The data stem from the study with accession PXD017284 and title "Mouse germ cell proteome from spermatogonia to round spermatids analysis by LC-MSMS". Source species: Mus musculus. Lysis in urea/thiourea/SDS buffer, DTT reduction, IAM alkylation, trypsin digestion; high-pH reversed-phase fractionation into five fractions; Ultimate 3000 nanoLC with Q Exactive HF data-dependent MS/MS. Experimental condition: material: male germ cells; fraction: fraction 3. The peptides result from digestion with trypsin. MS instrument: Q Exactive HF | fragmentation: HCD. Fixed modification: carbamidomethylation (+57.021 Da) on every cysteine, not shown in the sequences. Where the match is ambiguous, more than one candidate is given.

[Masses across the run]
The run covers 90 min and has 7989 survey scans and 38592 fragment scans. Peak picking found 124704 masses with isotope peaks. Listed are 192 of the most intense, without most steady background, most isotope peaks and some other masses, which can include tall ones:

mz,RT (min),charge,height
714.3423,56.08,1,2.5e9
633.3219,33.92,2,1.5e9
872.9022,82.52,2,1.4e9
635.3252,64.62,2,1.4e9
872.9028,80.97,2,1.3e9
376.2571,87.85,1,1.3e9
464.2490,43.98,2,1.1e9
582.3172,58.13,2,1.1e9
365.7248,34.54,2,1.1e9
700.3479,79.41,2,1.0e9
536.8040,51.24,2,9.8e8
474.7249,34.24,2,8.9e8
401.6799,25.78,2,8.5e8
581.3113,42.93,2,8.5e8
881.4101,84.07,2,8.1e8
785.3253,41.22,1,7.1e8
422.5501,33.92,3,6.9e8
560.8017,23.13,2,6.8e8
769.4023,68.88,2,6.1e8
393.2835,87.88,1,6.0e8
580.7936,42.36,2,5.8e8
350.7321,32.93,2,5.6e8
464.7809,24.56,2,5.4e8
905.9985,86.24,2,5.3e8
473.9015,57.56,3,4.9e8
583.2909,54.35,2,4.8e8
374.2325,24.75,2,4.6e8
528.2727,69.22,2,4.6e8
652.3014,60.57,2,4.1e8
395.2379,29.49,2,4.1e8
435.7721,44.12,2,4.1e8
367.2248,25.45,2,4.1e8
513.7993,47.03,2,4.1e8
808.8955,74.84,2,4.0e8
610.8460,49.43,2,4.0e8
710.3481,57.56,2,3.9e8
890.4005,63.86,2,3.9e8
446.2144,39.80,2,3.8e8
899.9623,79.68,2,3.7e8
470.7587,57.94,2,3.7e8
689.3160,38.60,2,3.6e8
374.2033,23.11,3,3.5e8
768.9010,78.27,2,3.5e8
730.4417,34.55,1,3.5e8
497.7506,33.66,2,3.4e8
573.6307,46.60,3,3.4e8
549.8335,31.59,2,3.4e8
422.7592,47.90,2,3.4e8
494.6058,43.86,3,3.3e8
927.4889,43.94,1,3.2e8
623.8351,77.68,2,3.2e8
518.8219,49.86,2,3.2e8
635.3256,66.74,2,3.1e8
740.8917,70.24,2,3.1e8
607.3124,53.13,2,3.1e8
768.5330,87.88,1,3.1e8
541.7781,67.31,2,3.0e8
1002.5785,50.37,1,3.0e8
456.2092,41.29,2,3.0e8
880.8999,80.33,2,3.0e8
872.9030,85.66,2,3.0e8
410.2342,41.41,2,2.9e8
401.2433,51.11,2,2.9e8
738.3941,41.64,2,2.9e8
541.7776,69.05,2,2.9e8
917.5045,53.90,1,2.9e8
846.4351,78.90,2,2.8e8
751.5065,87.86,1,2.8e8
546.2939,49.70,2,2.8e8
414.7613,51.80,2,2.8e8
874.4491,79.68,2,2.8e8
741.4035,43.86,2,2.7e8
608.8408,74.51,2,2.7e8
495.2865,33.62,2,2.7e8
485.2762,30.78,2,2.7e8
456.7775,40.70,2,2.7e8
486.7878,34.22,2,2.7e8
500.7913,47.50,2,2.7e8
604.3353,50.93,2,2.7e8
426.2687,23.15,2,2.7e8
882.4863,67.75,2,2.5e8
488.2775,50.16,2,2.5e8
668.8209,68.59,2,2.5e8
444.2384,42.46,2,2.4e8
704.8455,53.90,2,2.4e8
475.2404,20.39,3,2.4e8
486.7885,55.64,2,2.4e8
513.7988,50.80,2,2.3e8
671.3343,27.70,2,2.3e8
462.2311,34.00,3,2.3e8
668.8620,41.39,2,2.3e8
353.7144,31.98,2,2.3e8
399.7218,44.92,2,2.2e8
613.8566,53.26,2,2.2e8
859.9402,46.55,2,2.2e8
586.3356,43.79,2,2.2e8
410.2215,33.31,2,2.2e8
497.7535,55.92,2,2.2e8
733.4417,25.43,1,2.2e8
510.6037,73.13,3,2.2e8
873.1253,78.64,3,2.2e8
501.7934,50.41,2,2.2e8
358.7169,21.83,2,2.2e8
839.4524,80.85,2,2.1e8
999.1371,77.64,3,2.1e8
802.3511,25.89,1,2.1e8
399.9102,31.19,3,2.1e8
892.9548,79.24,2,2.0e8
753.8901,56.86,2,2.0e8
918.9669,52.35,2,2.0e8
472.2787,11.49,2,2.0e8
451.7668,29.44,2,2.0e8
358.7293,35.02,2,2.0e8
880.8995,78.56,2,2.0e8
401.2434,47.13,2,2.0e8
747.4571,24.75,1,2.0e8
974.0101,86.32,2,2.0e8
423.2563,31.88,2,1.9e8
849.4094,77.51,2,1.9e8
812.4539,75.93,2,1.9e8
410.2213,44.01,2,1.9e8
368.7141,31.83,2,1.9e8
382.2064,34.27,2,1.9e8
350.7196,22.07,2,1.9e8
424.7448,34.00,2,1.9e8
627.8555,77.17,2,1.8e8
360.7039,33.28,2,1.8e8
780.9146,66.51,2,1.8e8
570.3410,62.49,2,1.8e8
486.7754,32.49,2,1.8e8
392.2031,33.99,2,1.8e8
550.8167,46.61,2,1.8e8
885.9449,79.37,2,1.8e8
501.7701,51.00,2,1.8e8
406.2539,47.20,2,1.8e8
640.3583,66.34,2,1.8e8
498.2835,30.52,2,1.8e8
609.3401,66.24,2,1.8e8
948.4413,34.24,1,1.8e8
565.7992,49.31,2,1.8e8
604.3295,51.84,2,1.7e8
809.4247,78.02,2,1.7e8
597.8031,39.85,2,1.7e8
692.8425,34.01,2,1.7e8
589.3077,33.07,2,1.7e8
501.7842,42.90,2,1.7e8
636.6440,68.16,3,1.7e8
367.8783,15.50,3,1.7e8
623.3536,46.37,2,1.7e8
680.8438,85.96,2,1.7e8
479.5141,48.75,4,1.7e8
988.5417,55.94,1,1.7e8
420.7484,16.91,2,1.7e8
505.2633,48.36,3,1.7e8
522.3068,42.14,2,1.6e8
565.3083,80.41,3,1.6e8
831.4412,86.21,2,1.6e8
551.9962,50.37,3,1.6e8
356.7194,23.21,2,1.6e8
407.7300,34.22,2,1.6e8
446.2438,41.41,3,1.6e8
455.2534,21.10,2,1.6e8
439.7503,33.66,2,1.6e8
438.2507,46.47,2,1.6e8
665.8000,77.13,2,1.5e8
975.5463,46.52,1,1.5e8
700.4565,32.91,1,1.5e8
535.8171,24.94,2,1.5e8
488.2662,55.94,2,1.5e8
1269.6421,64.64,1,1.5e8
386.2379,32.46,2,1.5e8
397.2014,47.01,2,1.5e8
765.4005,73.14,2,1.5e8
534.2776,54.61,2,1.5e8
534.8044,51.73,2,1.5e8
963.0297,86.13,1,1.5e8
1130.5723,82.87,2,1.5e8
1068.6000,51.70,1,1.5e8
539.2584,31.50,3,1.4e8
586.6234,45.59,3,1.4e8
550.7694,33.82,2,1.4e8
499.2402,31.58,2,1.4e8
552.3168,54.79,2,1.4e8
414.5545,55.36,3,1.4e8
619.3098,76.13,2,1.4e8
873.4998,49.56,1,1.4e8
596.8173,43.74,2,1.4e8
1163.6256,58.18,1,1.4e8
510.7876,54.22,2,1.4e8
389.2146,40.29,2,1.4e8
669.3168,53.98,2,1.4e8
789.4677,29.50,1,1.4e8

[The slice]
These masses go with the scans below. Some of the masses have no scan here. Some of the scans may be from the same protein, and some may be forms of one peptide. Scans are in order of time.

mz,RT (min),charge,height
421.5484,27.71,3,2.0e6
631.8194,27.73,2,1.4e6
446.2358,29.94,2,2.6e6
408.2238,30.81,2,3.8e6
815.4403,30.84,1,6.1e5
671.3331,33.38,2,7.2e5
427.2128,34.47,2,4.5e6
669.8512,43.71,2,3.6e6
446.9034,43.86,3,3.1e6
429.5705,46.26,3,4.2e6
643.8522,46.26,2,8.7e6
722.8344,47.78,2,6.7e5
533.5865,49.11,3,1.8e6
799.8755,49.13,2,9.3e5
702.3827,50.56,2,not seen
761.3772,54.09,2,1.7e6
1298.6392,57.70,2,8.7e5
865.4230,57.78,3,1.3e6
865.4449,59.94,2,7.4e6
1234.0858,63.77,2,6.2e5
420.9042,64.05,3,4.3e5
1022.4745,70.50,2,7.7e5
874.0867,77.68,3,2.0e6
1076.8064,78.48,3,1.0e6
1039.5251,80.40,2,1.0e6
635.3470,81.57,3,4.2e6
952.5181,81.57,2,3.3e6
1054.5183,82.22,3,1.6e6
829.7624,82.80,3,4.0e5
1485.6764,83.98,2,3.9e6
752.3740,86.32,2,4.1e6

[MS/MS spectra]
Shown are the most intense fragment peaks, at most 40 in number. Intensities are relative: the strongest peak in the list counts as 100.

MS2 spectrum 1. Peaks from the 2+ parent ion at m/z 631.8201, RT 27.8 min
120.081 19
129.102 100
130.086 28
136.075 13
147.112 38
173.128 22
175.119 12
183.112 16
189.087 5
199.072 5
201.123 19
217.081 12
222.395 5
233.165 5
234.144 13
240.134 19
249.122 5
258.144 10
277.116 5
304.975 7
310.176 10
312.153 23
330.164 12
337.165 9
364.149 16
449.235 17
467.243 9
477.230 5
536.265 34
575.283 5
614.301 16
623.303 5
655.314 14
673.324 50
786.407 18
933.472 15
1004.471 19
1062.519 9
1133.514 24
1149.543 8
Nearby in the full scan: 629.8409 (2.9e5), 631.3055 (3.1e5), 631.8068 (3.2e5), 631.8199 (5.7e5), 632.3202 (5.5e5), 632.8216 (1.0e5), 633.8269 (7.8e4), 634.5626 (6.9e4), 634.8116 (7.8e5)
Peptide call: LSEFIHSNTSK - high, 99%
Source protein: Protein TASOR (Tasor, Q69ZR9)
Annotation: y1 at 147.112, y2 at 234.144, y4 at 449.235, y5 at 536.265, y6 at 673.324, y6^2+ at 337.165, y7 at 786.407, y8 at 933.472, y8^2+ at 467.243, y9 at 1062.519, y10 at 1149.543, y10^2+ at 575.283, b2 at 201.123, b3 at 330.164, b4 at 477.230, y1-18 at 129.102, y1-17 at 130.086, y6-18 at 655.314, b2-18 at 183.112, b3-18 at 312.153, a2 at 173.128, prec-17^2+ at 623.303, internal TS at 189.087, internal SE-18 at 199.072, internal SE at 217.081, internal EF-28 at 249.122, internal EF at 277.116, internal SEF at 364.149, Imm-F at 120.081

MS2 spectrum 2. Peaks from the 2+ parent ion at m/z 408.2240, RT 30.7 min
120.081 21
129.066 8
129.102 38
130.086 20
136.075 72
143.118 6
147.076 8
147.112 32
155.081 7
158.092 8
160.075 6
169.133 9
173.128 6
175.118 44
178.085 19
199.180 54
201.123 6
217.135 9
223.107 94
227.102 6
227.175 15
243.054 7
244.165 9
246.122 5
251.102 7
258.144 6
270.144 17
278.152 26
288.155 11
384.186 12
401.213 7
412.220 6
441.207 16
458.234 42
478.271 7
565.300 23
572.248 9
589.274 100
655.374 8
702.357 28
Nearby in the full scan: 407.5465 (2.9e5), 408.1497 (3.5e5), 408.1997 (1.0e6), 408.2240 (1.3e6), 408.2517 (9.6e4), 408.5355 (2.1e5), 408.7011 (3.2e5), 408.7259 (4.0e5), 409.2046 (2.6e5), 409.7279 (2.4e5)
Peptide call: ILMGPER - high, 99%
Source protein: ATP-dependent zinc metalloprotease YME1L1 (Yme1l1, O88967)
Annotation: y1 at 175.118, y3 at 401.213, y4 at 458.234, y5 at 589.274, y6 at 702.357, b2 at 227.175, y1-17 at 158.092, y3-17 at 384.186, y4-17 at 441.207, y5-17 at 572.248, a2 at 199.180, internal GP at 155.081, internal PE at 227.102

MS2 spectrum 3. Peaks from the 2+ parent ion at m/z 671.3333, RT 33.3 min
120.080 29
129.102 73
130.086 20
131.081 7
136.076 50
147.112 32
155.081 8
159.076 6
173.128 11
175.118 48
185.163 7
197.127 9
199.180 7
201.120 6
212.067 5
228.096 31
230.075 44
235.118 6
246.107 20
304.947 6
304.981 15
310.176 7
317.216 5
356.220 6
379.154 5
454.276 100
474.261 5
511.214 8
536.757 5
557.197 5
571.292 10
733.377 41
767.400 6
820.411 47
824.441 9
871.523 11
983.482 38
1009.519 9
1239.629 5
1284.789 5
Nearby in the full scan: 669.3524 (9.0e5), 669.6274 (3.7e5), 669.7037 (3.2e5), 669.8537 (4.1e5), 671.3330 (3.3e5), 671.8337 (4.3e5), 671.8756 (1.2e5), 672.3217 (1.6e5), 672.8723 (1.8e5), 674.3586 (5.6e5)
Peptide call: SASLYSPSSTVSR - high, 99%
Source protein: E3 ubiquitin-protein ligase Topors (Topors, Q80Z37)
Annotation: y1 at 175.118, y7 at 733.377, y8 at 820.411, y9 at 983.482, b2 at 159.076, b3 at 246.107, b3-18 at 228.096, a2 at 131.081, Imm-Y at 136.076

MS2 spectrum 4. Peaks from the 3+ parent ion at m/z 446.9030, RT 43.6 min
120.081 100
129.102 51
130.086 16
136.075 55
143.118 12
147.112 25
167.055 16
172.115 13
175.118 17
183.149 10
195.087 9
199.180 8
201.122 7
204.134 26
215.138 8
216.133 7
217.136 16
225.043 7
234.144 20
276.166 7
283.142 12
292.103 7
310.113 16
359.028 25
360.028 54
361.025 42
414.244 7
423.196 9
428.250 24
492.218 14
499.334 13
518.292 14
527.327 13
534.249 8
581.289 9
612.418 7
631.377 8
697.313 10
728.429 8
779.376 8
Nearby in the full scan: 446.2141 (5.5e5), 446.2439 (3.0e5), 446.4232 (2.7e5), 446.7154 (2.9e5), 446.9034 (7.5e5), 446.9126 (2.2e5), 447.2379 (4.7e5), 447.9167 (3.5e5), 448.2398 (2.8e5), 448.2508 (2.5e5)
Peptide call: HGDISTPLGNLSK - high, 99%
Source protein: DNA replication ATP-dependent helicase/nuclease DNA2 (Dna2, Q6ZQJ5)
Annotation: y1 at 147.112, y2 at 234.144, y5 at 518.292, y6 at 631.377, y7 at 728.429, b2 at 195.087, b3 at 310.113, b4 at 423.196, y1-18 at 129.102, y1-17 at 130.086, y2-18 at 216.133, b3-18 at 292.103, b5-18 at 492.218

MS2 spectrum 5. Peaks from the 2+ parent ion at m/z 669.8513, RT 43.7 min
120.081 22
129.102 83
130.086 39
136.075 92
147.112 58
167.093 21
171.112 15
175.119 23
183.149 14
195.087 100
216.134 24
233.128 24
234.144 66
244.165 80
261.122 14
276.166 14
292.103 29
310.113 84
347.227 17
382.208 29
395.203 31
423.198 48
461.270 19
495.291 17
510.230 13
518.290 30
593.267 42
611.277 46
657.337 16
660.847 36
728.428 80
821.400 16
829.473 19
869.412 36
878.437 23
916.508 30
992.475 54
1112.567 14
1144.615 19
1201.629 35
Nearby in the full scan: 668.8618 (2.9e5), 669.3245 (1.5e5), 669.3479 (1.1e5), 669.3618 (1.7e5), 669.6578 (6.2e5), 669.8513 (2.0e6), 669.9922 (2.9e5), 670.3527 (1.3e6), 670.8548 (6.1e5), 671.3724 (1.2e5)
The same neutral mass as scan 4, at another charge and at about the same time. The peaks in common include scan 4's b2, b3, b4, y1, y2, y5 and y7.
Peptide call: HGDISTPLGNLSK - high, 99%
Source protein: DNA replication ATP-dependent helicase/nuclease DNA2 (Dna2, Q6ZQJ5)
Annotation: y1 at 147.112, y2 at 234.144, y3 at 347.227, y4 at 461.270, y5 at 518.290, y7 at 728.428, y8 at 829.473, y9 at 916.508, y11 at 1144.615, y12 at 1201.629, b2 at 195.087, b3 at 310.113, b4 at 423.198, b5 at 510.230, b6 at 611.277, b9 at 878.437, b10 at 992.475, y1-18 at 129.102, y1-17 at 130.086, y2-18 at 216.134, b3-18 at 292.103, b6-18 at 593.267, a2 at 167.093, a4 at 395.203, prec-18^2+ at 660.847, internal LG at 171.112, internal PLGN at 382.208, internal PLGNL at 495.291

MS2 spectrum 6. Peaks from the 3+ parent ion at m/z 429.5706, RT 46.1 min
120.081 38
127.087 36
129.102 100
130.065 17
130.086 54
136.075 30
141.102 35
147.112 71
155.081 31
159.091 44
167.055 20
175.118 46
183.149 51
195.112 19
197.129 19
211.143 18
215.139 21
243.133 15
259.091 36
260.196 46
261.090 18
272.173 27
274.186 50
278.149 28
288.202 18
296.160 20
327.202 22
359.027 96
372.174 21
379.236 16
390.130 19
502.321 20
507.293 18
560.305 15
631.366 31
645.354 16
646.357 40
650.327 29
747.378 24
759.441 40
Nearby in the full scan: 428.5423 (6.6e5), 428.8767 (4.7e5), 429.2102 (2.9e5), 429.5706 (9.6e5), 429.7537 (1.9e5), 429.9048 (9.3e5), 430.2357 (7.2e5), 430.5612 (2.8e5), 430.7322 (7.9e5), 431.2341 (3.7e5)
Peptide call: KTPPTMEEILK - high, 99%
Source protein: NADH dehydrogenase [ubiquinone] 1 alpha subcomplex assembly factor 2 (Ndufaf2, Q59J78)
Annotation: y1 at 147.112, y2 at 260.196, y4 at 502.321, y5 at 631.366, b3 at 327.202, y1-18 at 129.102, y1-17 at 130.086, b5-18 at 507.293

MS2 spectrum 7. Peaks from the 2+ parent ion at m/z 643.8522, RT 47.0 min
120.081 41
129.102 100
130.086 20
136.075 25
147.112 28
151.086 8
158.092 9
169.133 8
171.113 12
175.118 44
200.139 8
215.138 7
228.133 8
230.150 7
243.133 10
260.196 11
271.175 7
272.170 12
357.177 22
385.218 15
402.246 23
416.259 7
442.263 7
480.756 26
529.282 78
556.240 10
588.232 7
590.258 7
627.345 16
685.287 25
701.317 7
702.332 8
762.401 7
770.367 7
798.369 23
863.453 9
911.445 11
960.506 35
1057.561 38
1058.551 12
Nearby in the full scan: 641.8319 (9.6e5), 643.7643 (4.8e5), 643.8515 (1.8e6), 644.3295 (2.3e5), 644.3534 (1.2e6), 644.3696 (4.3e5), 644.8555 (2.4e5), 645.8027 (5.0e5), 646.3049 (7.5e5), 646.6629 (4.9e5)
Peptide call: KTPPTMEEILK - high, 99%
Source protein: NADH dehydrogenase [ubiquinone] 1 alpha subcomplex assembly factor 2 (Ndufaf2, Q59J78)
Annotation: y1 at 147.112, y2 at 260.196, y6 at 762.401, y7 at 863.453, y8 at 960.506, y8^2+ at 480.756, y9 at 1057.561, y9^2+ at 529.282, b2 at 230.150, y1-18 at 129.102, y1-17 at 130.086, internal PPTME at 556.240, internal PTMEE at 588.232, internal PPTMEE at 685.287, internal PTMEEI at 701.317

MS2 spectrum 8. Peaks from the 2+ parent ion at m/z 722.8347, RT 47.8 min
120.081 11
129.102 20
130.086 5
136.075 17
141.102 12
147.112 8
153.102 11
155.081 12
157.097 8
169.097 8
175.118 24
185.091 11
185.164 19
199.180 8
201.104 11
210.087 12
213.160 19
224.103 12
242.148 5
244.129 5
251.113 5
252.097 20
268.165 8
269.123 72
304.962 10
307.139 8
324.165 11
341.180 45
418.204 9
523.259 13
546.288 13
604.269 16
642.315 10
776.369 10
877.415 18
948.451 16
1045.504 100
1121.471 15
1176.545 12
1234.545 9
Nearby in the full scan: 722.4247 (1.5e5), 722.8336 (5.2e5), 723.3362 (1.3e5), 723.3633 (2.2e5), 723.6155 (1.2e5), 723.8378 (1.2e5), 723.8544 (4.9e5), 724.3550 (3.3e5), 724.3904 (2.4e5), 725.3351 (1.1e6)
Peptide call: NGPMPATNLMAGDR - high, 99%
Source protein: DNA replication ATP-dependent helicase/nuclease DNA2 (Dna2, Q6ZQJ5)
Annotation: y1 at 175.118, y4 at 418.204, y7 at 776.369, y8 at 877.415, y9 at 948.451, y10 at 1045.504, y10^2+ at 523.259, y11 at 1176.545, b3 at 269.123, b3-18 at 251.113, b3-17 at 252.097, internal PA-28 at 141.102, internal GP at 155.081, internal PA at 169.097

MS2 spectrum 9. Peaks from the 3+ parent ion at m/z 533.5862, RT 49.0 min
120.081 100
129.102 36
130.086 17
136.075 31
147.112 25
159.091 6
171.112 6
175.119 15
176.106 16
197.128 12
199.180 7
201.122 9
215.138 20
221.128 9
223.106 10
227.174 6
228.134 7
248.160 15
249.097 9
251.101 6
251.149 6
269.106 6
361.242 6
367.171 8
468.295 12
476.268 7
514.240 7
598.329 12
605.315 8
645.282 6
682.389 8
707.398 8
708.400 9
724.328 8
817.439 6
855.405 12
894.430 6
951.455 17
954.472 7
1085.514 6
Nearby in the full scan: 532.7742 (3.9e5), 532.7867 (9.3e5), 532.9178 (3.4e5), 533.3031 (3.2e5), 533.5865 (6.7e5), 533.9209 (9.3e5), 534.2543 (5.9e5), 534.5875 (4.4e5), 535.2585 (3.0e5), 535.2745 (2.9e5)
Peptide call: FTQHMVSYEDLTK - high, 99%
Source protein: Phosphatidate phosphatase LPIN3 (Lpin3, Q99PI4)
Annotation: y1 at 147.112, y2 at 248.160, y3 at 361.242, y4 at 476.268, y5 at 605.315, y7 at 855.405, y8 at 954.472, y9 at 1085.514, b4 at 514.240, b5 at 645.282, y1-18 at 129.102, y1-17 at 130.086, a2 at 221.128, internal LT-18 at 197.128, internal LT at 215.138, internal SY-28 at 223.106, internal SY at 251.101, internal HM at 269.106, internal TQH at 367.171, Imm-F at 120.081, Imm-Y at 136.075

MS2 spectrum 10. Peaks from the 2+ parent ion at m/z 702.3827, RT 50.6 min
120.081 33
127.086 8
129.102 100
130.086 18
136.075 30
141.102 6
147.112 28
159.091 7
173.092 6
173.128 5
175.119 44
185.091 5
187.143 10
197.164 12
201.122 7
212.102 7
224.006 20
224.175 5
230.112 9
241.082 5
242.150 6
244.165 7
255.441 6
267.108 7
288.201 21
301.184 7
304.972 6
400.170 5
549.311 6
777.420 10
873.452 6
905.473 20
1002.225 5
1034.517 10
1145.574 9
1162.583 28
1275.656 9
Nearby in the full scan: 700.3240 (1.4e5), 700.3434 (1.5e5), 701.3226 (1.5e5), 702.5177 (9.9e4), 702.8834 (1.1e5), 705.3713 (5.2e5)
Peptide call: KIQEQDIINFR - high, 99%
Source protein: E3 ubiquitin-protein ligase Topors (Topors, Q80Z37)
Annotation: y1 at 175.119, y4 at 549.311, y6 at 777.420, y7 at 905.473, y8 at 1034.517, y9 at 1162.583, y10 at 1275.656, b2-18 at 224.175, Imm-F at 120.081

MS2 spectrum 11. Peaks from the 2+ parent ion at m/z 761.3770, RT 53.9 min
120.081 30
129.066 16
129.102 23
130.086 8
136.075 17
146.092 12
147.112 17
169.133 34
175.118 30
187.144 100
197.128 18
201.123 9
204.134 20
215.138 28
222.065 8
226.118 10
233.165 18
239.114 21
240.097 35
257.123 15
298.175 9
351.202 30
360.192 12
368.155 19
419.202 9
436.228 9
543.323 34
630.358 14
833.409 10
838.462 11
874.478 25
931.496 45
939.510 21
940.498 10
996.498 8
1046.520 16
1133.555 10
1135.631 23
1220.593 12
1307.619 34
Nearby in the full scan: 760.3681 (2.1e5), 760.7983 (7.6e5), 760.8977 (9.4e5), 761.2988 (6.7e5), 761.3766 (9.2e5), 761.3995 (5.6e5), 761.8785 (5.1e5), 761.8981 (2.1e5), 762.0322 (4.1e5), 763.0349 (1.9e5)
Peptide call: TISSSDGPFSPSALR - high, 99%
Source protein: ATR-interacting protein (Atrip, Q8BMG1)
Annotation: y1 at 175.118, y5 at 543.323, y6 at 630.358, y8 at 874.478, y9 at 931.496, y10 at 1046.520, y11 at 1133.555, y12 at 1220.593, y13 at 1307.619, b2 at 215.138, b2-18 at 197.128, a2 at 187.144, internal IS at 201.123, Imm-F at 120.081
Another precursor seems to contribute: QQEPVTSTSLVFGK (2+), giving y1 at 147.112, y2 at 204.134, b2 at 257.123, y3 at 351.202, y8 at 838.462, y9 at 939.510, y11 at 1135.631

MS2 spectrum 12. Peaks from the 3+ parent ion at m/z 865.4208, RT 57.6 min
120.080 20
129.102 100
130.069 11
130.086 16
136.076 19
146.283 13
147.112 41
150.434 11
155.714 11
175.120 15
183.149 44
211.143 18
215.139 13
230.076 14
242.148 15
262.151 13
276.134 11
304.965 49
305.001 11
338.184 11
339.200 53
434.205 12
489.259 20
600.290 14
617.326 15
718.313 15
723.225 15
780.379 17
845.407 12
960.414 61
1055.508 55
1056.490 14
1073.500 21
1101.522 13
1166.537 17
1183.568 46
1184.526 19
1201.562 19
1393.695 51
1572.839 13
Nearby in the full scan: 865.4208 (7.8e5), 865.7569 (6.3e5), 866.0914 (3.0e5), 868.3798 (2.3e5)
Peptide call: KMTQNDNQLQPIQFQYQDNIK - high, 99%
Source protein: Chromosome-associated kinesin KIF4 (Kif4, P33174)
Annotation: y1 at 147.112, y4 at 489.259, y5 at 617.326, y6 at 780.379, y8 at 1055.508, y9 at 1183.568, y11 at 1393.695, b6 at 718.313, b8 at 960.414, b9 at 1073.500, b10 at 1201.562, y1-18 at 129.102, y1-17 at 130.086, y5-17 at 600.290, y9-17 at 1166.537, b9-17 at 1056.490, b10-17 at 1184.526, internal PI-28 at 183.149, internal PI at 211.143, internal ND at 230.076, internal QL at 242.148, internal QF at 276.134, internal LQP at 339.200, Imm-F at 120.080, Imm-Y at 136.076

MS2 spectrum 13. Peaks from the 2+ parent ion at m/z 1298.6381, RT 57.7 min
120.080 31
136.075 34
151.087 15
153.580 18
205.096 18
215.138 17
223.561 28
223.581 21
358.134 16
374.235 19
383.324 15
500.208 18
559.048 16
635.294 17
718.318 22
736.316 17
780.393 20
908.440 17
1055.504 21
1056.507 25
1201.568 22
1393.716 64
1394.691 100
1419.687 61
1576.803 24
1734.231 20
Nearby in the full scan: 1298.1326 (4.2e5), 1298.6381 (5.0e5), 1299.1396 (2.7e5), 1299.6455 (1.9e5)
Peptide call: KMTQNDNQLQPIQFQYQDNIK isolated at M+2 - fairly high, 90%
Source protein: Chromosome-associated kinesin KIF4 (Kif4, P33174)
Annotation: y3 at 374.235, y6 at 780.393, y7 at 908.440, y8 at 1055.504, y11 at 1393.716, b6 at 718.318, b10 at 1201.568, b12-17 at 1394.691, internal QND at 358.134, Imm-F at 120.080, Imm-Y at 136.075, y8 isotope at 1056.507

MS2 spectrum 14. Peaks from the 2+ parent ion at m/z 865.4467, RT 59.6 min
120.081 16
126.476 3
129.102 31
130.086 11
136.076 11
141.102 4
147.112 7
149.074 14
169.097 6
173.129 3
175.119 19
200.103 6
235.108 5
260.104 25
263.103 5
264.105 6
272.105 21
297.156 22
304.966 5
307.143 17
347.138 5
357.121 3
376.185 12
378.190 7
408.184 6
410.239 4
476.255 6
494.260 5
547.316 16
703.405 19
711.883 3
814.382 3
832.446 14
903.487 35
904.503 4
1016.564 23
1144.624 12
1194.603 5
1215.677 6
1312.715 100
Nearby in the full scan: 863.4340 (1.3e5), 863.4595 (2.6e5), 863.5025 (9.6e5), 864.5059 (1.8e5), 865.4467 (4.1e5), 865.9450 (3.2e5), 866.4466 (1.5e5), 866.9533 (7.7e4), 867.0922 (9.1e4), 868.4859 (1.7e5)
Peptide call: ASMQPAQIAEGVGITTR - high, 99%
Source protein: Nuclear mitotic apparatus protein 1 (Numa1, E9Q7G0)
Annotation: y1 at 175.119, y5 at 547.316, y7 at 703.405, y8 at 832.446, y9 at 903.487, y10 at 1016.564, y11 at 1144.624, y13 at 1312.715, y14-18^2+ at 711.883, b3-18 at 272.105, internal PA-28 at 141.102, internal PA at 169.097, internal AQ at 200.103, internal MQ at 260.104, internal QPA at 297.156, internal SMQ at 347.138, internal PAQI at 410.239

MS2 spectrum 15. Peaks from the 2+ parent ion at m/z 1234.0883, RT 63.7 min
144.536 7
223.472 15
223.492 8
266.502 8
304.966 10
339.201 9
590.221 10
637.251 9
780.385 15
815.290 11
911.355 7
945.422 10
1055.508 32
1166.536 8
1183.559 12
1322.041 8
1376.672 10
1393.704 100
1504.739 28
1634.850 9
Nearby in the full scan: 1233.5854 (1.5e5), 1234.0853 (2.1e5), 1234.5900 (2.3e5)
Peptide call: MTQNDNQLQPIQFQYQDNIK isolated at M+1 - fairly high, 90%
Source protein: Chromosome-associated kinesin KIF4 (Kif4, P33174)
Annotation: y6 at 780.385, y8 at 1055.508, y9 at 1183.559, y11 at 1393.704, y13 at 1634.850, b5 at 590.221, y9-17 at 1166.536, y11-17 at 1376.672, y12-17 at 1504.739, b7-17 at 815.290, internal LQP at 339.201

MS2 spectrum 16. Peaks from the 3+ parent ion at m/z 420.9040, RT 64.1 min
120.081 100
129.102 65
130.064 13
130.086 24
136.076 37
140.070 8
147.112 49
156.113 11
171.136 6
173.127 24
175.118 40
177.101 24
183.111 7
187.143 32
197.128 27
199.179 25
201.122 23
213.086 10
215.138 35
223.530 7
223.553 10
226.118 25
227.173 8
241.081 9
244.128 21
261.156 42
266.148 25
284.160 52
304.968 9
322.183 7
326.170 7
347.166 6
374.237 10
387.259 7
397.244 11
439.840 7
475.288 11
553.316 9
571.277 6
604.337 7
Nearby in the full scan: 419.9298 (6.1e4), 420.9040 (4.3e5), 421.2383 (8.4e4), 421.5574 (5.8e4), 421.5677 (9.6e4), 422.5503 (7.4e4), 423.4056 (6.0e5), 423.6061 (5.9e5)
Peptide call: LTSLLEETLNK - high, 99%
Source protein: Nuclear receptor-binding protein (Nrbp1, Q99J45)
Annotation: y1 at 147.112, y2 at 261.156, y3 at 374.237, y4 at 475.288, y5 at 604.337, b2 at 215.138, y1-18 at 129.102, y1-17 at 130.086, y2-17 at 244.128, b2-18 at 197.128, b3-18 at 284.160, b4-18 at 397.244, a2 at 187.143

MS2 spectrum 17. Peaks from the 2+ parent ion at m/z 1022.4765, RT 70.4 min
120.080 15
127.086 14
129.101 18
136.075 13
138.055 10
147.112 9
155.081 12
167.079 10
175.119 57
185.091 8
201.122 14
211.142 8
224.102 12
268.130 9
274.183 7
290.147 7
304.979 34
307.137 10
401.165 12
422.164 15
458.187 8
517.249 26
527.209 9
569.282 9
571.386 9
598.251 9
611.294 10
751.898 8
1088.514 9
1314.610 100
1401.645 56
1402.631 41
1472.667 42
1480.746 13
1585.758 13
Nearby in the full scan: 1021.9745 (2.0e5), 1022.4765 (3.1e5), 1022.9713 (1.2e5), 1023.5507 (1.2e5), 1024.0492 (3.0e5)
Peptide call: GPSTDLASPEYSNLSYWR isolated at M+1 - fairly high, 90%
Source protein: Phosphatidate phosphatase LPIN3 (Lpin3, Q99PI4)
Annotation: y1 at 175.119, y4 at 611.294, y8 at 1088.514, y10 at 1314.610, y11 at 1401.645, y12 at 1472.667, y13 at 1585.758, b2 at 155.081, b5 at 458.187, b3-18 at 224.102, a2 at 127.086, internal PS-18 at 167.079, internal PS at 185.091, internal LS at 201.122, internal PSTD at 401.165, Imm-Y at 136.075

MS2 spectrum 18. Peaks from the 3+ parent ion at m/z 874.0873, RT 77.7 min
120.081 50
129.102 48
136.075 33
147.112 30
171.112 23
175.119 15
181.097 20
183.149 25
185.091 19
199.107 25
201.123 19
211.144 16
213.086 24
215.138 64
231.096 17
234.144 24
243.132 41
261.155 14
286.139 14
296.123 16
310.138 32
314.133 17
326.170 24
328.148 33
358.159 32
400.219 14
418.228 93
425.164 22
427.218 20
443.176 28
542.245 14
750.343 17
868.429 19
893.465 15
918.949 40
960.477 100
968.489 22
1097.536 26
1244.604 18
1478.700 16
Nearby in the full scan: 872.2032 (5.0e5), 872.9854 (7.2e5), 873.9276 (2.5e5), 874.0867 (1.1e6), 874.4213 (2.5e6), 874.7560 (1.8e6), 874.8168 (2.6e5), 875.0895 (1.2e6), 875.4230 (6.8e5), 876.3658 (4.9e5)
Peptide call: LEDPTEVTSGLSFFHPICATPSSK - high, 99%
Source protein: Chromosome-associated kinesin KIF4 (Kif4, P33174)
Annotation: y1 at 147.112, y2 at 234.144, y4 at 418.228, y7 at 750.343, y9 at 960.477, y10 at 1097.536, y11 at 1244.604, y13 at 1478.700, y16^2+ at 868.429, y17^2+ at 918.949, y18^2+ at 968.489, b2 at 243.132, b3 at 358.159, y1-18 at 129.102, y4-18 at 400.219, a2 at 215.138, internal GL at 171.112, internal PT-18 at 181.097, internal PI-28 at 183.149, internal PS at 185.091, internal PT at 199.107, internal VT at 201.123, internal PI at 211.144, internal DP at 213.086, internal TE at 231.096, internal TPS at 286.139, internal DPT-18 at 296.123, internal PTE-18 at 310.138, internal DPT at 314.133, internal PTE at 328.148, internal PTEV at 427.218, internal EDPT at 443.176, Imm-F at 120.081

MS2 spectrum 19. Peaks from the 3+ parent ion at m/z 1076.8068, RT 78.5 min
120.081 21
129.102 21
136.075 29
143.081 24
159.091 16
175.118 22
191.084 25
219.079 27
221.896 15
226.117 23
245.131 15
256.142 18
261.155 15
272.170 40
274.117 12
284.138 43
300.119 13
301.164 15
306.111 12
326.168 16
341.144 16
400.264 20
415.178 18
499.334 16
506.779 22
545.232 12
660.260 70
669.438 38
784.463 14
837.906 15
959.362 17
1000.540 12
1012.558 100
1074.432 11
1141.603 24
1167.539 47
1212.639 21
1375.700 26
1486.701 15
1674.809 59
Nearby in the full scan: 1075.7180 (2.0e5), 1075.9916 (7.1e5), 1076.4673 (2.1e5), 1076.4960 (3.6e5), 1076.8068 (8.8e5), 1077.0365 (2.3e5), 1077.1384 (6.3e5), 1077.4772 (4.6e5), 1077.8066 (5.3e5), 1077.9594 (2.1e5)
Peptide call: SMSSSPWMPQDGFDPSDYAEPMDAVVKPR isolated at M+1 - high, 99%
Source protein: Rho GTPase-activating protein 35 (Arhgap35, Q91YM2)
Annotation: y1 at 175.118, y2 at 272.170, y3 at 400.264, y4 at 499.334, y6 at 669.438, y7 at 784.463, y9 at 1012.558, y9^2+ at 506.779, y10 at 1141.603, y11 at 1212.639, y12 at 1375.700, y15 at 1674.809, y15^2+ at 837.906, y21^2+ at 1167.539, b2 at 219.079, b3 at 306.111, a2 at 191.084, internal PQ at 226.117, internal PW-28 at 256.142, internal PW at 284.138, internal DPS at 300.119, internal PQD at 341.144, internal PWM at 415.178, internal PQDGF at 545.232, internal PQDGFD at 660.260, Imm-F at 120.081, Imm-Y at 136.075, Imm-W at 159.091

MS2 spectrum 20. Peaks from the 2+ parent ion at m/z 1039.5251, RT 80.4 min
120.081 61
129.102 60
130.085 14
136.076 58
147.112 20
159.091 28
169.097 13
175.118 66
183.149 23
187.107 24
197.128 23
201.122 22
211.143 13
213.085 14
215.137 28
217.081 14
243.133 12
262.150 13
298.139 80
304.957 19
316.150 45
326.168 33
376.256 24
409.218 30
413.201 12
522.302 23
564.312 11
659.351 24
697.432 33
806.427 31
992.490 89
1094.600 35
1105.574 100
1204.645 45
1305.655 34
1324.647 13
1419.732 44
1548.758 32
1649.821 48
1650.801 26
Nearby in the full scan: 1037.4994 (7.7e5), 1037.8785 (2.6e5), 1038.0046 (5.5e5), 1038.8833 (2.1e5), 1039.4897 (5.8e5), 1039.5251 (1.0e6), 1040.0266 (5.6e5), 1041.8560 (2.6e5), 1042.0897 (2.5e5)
Peptide call: VSEITENTVLGEFHLFSR - high, 99%
Source protein: Protein TASOR (Tasor, Q69ZR9)
Annotation: y1 at 175.118, y2 at 262.150, y3 at 409.218, y4 at 522.302, y6 at 806.427, y8 at 992.490, y9 at 1105.574, y10 at 1204.645, y12 at 1419.732, y14 at 1649.821, b2 at 187.107, b3 at 316.150, b2-18 at 169.097, b3-18 at 298.139, internal IT-18 at 197.128, internal TV at 201.122, internal IT at 215.137, internal SE at 217.081, internal EI at 243.133, Imm-F at 120.081

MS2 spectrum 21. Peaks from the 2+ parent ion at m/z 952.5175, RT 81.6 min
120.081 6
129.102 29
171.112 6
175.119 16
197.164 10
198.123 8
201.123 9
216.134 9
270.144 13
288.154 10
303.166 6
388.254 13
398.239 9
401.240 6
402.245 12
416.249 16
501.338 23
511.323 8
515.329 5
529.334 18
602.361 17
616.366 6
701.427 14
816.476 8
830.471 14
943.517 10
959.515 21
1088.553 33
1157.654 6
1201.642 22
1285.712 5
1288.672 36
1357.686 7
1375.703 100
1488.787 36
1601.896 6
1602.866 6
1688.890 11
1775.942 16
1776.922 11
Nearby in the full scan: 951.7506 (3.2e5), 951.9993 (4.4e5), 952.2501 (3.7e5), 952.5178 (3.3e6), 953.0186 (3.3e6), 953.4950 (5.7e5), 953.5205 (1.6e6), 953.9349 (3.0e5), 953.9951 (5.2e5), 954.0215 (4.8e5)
Peptide call: KSSLISSLEEEVSILNR - high, 99%
Source protein: Nuclear mitotic apparatus protein 1 (Numa1, E9Q7G0)
Annotation: y1 at 175.119, y3 at 402.245, y4 at 515.329, y5 at 602.361, y6 at 701.427, y7 at 830.471, y8 at 959.515, y9 at 1088.553, y10 at 1201.642, y11 at 1288.672, y12 at 1375.703, y13 at 1488.787, y15 at 1688.890, y16 at 1775.942, b2 at 216.134, b3 at 303.166, b4 at 416.249, b5 at 529.334, b6 at 616.366, b8 at 816.476, y12-18 at 1357.686, b2-18 at 198.123, b4-18 at 398.239, b5-18 at 511.323, a4 at 388.254, a5 at 501.338, prec-18^2+ at 943.517, internal SL at 201.123, internal SSL-18 at 270.144, internal SSL at 288.154, internal SSLI at 401.240

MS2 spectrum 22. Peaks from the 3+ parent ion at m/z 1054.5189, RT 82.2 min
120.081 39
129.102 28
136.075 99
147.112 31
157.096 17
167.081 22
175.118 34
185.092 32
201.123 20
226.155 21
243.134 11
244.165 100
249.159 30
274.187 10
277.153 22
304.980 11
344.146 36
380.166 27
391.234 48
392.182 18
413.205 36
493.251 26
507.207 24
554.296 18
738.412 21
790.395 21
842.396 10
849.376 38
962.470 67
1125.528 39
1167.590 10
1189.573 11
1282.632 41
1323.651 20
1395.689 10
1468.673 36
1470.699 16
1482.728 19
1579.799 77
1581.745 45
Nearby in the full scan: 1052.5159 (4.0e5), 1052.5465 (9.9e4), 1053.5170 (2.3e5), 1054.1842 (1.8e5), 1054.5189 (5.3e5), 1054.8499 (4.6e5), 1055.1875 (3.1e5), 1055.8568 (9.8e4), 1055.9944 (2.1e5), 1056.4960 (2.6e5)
Peptide call: NQHLGPSDIYLDDLPSLDSENVALYFPK isolated at M+1 - high, 99%
Source protein: Phosphatidate phosphatase LPIN3 (Lpin3, Q99PI4)
Annotation: y1 at 147.112, y2 at 244.165, y3 at 391.234, y4 at 554.296, y6 at 738.412, y10 at 1167.590, y11 at 1282.632, y12 at 1395.689, y13 at 1482.728, y14 at 1579.799, y14^2+ at 790.395, b3 at 380.166, b4 at 493.251, b8 at 849.376, b9 at 962.470, b10 at 1125.528, b13 at 1468.673, b14 at 1581.745, y1-18 at 129.102, y2-18 at 226.155, internal PS-28 at 157.096, internal PS-18 at 167.081, internal PS at 185.092, internal SL at 201.123, internal IY-28 at 249.159, internal IY at 277.153, internal LDD at 344.146, internal DIY at 392.182, internal PSDI at 413.205, internal YLDD at 507.207, Imm-F at 120.081, Imm-Y at 136.075

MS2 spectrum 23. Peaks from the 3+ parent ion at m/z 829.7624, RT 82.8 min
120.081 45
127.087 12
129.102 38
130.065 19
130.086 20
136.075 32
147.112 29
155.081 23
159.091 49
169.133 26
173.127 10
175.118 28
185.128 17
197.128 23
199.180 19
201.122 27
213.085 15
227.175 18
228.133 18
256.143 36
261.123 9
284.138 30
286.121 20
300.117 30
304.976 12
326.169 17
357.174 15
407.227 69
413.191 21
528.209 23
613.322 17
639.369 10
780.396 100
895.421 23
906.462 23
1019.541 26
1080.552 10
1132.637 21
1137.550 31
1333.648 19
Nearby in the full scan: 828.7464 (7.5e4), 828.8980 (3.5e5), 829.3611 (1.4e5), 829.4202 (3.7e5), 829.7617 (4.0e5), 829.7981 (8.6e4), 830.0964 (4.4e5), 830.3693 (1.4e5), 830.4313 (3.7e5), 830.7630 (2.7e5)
Peptide call: WSIDQLAIINPVEIDPEEIHR - fairly high, 90%
Source protein: Protein aurora borealis (Bora, Q8BS90)
Annotation: y1 at 175.118, y6 at 780.396, y7 at 895.421, y9 at 1137.550, internal PVE at 326.169, internal IDQ at 357.174, Imm-W at 159.091

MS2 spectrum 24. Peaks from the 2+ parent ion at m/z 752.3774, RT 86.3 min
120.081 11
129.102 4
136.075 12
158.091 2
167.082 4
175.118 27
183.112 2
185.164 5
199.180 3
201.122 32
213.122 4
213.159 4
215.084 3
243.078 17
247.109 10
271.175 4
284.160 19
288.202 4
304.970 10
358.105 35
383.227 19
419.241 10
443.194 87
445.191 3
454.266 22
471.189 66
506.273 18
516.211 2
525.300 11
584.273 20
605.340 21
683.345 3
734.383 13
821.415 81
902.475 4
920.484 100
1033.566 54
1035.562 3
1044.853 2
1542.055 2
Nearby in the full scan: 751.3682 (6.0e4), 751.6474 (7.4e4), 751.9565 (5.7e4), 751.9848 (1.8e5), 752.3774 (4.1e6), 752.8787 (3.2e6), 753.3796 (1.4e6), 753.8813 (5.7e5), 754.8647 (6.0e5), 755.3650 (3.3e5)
Peptide call: [Gln->pyro-Glu]-QMDIIVSEVSMIR - high, 99%
Source protein: DNA-directed RNA polymerase II subunit RPB2 (Polr2b, Q8CFI7)
Annotation: y1 at 175.118, y2 at 288.202, y3 at 419.241, y4 at 506.273, y5 at 605.340, y6 at 734.383, y7 at 821.415, y8 at 920.484, y9 at 1033.566, b2 at 243.078, b3 at 358.105, b4 at 471.189, b5 at 584.273, b6 at 683.345, y1-17 at 158.091, y2-17 at 271.175, y8-18 at 902.475, a2 at 215.084, a4 at 443.194, internal IV-28 at 185.164, internal IV at 213.159

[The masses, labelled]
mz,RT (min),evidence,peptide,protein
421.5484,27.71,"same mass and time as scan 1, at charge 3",LSEFIHSNTSK,Tasor
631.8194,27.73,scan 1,LSEFIHSNTSK,Tasor
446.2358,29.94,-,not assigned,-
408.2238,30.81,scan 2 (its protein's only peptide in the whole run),ILMGPER,Yme1l1 (rests on one peptide)
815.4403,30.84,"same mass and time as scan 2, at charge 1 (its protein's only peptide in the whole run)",ILMGPER,Yme1l1 (rests on one peptide)
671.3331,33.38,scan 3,SASLYSPSSTVSR,Topors
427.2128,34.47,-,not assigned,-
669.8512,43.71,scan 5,HGDISTPLGNLSK,Dna2
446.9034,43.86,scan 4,HGDISTPLGNLSK,Dna2
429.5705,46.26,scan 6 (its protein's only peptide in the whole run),KTPPTMEEILK,Ndufaf2 (rests on one peptide)
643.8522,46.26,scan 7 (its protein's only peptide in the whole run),KTPPTMEEILK,Ndufaf2 (rests on one peptide)
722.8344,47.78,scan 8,NGPMPATNLMAGDR,Dna2
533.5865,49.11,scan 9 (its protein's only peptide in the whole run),FTQHMVSYEDLTK,Lpin3 (rests on one peptide)
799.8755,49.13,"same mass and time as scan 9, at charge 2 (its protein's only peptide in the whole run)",FTQHMVSYEDLTK,Lpin3 (rests on one peptide)
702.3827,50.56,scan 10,KIQEQDIINFR,Topors
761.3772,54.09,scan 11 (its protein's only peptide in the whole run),TISSSDGPFSPSALR,Atrip (rests on one peptide)
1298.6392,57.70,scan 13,KMTQNDNQLQPIQFQYQDNIK isolated at M+2,Kif4
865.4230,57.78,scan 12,KMTQNDNQLQPIQFQYQDNIK,Kif4
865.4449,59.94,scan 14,ASMQPAQIAEGVGITTR,Numa1
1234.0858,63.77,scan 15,MTQNDNQLQPIQFQYQDNIK isolated at M+1,Kif4
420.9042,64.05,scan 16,LTSLLEETLNK,Nrbp1
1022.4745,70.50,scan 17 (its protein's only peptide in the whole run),GPSTDLASPEYSNLSYWR isolated at M+1,Lpin3 (rests on one peptide)
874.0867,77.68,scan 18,LEDPTEVTSGLSFFHPICATPSSK,Kif4
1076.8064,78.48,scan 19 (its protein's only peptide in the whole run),SMSSSPWMPQDGFDPSDYAEPMDAVVKPR isolated at M+1,Arhgap35 (rests on one peptide)
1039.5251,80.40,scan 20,VSEITENTVLGEFHLFSR,Tasor
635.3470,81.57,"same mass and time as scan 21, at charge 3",KSSLISSLEEEVSILNR,Numa1
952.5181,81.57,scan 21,KSSLISSLEEEVSILNR,Numa1
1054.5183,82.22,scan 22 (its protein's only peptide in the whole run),NQHLGPSDIYLDDLPSLDSENVALYFPK isolated at M+1,Lpin3 (rests on one peptide)
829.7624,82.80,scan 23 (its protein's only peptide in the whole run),WSIDQLAIINPVEIDPEEIHR,Bora (rests on one peptide)
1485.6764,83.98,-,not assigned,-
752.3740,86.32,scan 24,[Gln->pyro-Glu]-QMDIIVSEVSMIR,Polr2b

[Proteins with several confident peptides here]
- Scans 1 and 20: 2 peptides of Protein TASOR (Tasor, Q69ZR9). These scans cover residues 968-985 and 1016-1026 of its 1610 residues.
- Scans 3 and 10: 2 peptides of E3 ubiquitin-protein ligase Topors (Topors, Q80Z37). These scans cover residues 191-203 and 251-261 of its 1033 residues.
- Scans 4, 5 and 8: 2 peptides of DNA replication ATP-dependent helicase/nuclease DNA2 (Dna2, Q6ZQJ5). These scans cover residues 505-518 and 569-581 of its 1062 residues.
- Scans 9, 17 and 22: 3 peptides of Phosphatidate phosphatase LPIN3 (Lpin3, Q99PI4). These scans cover residues 370-397, 454-466 and 819-836 of its 848 residues.
- Scans 12, 13, 15 and 18: 3 peptides of Chromosome-associated kinesin KIF4 (Kif4, P33174). These scans cover residues 543-563 and 1142-1165 of its 1231 residues.
- Scans 14 and 21: 2 peptides of Nuclear mitotic apparatus protein 1 (Numa1, E9Q7G0). These scans cover residues 1219-1235 and 1950-1966 of its 2094 residues.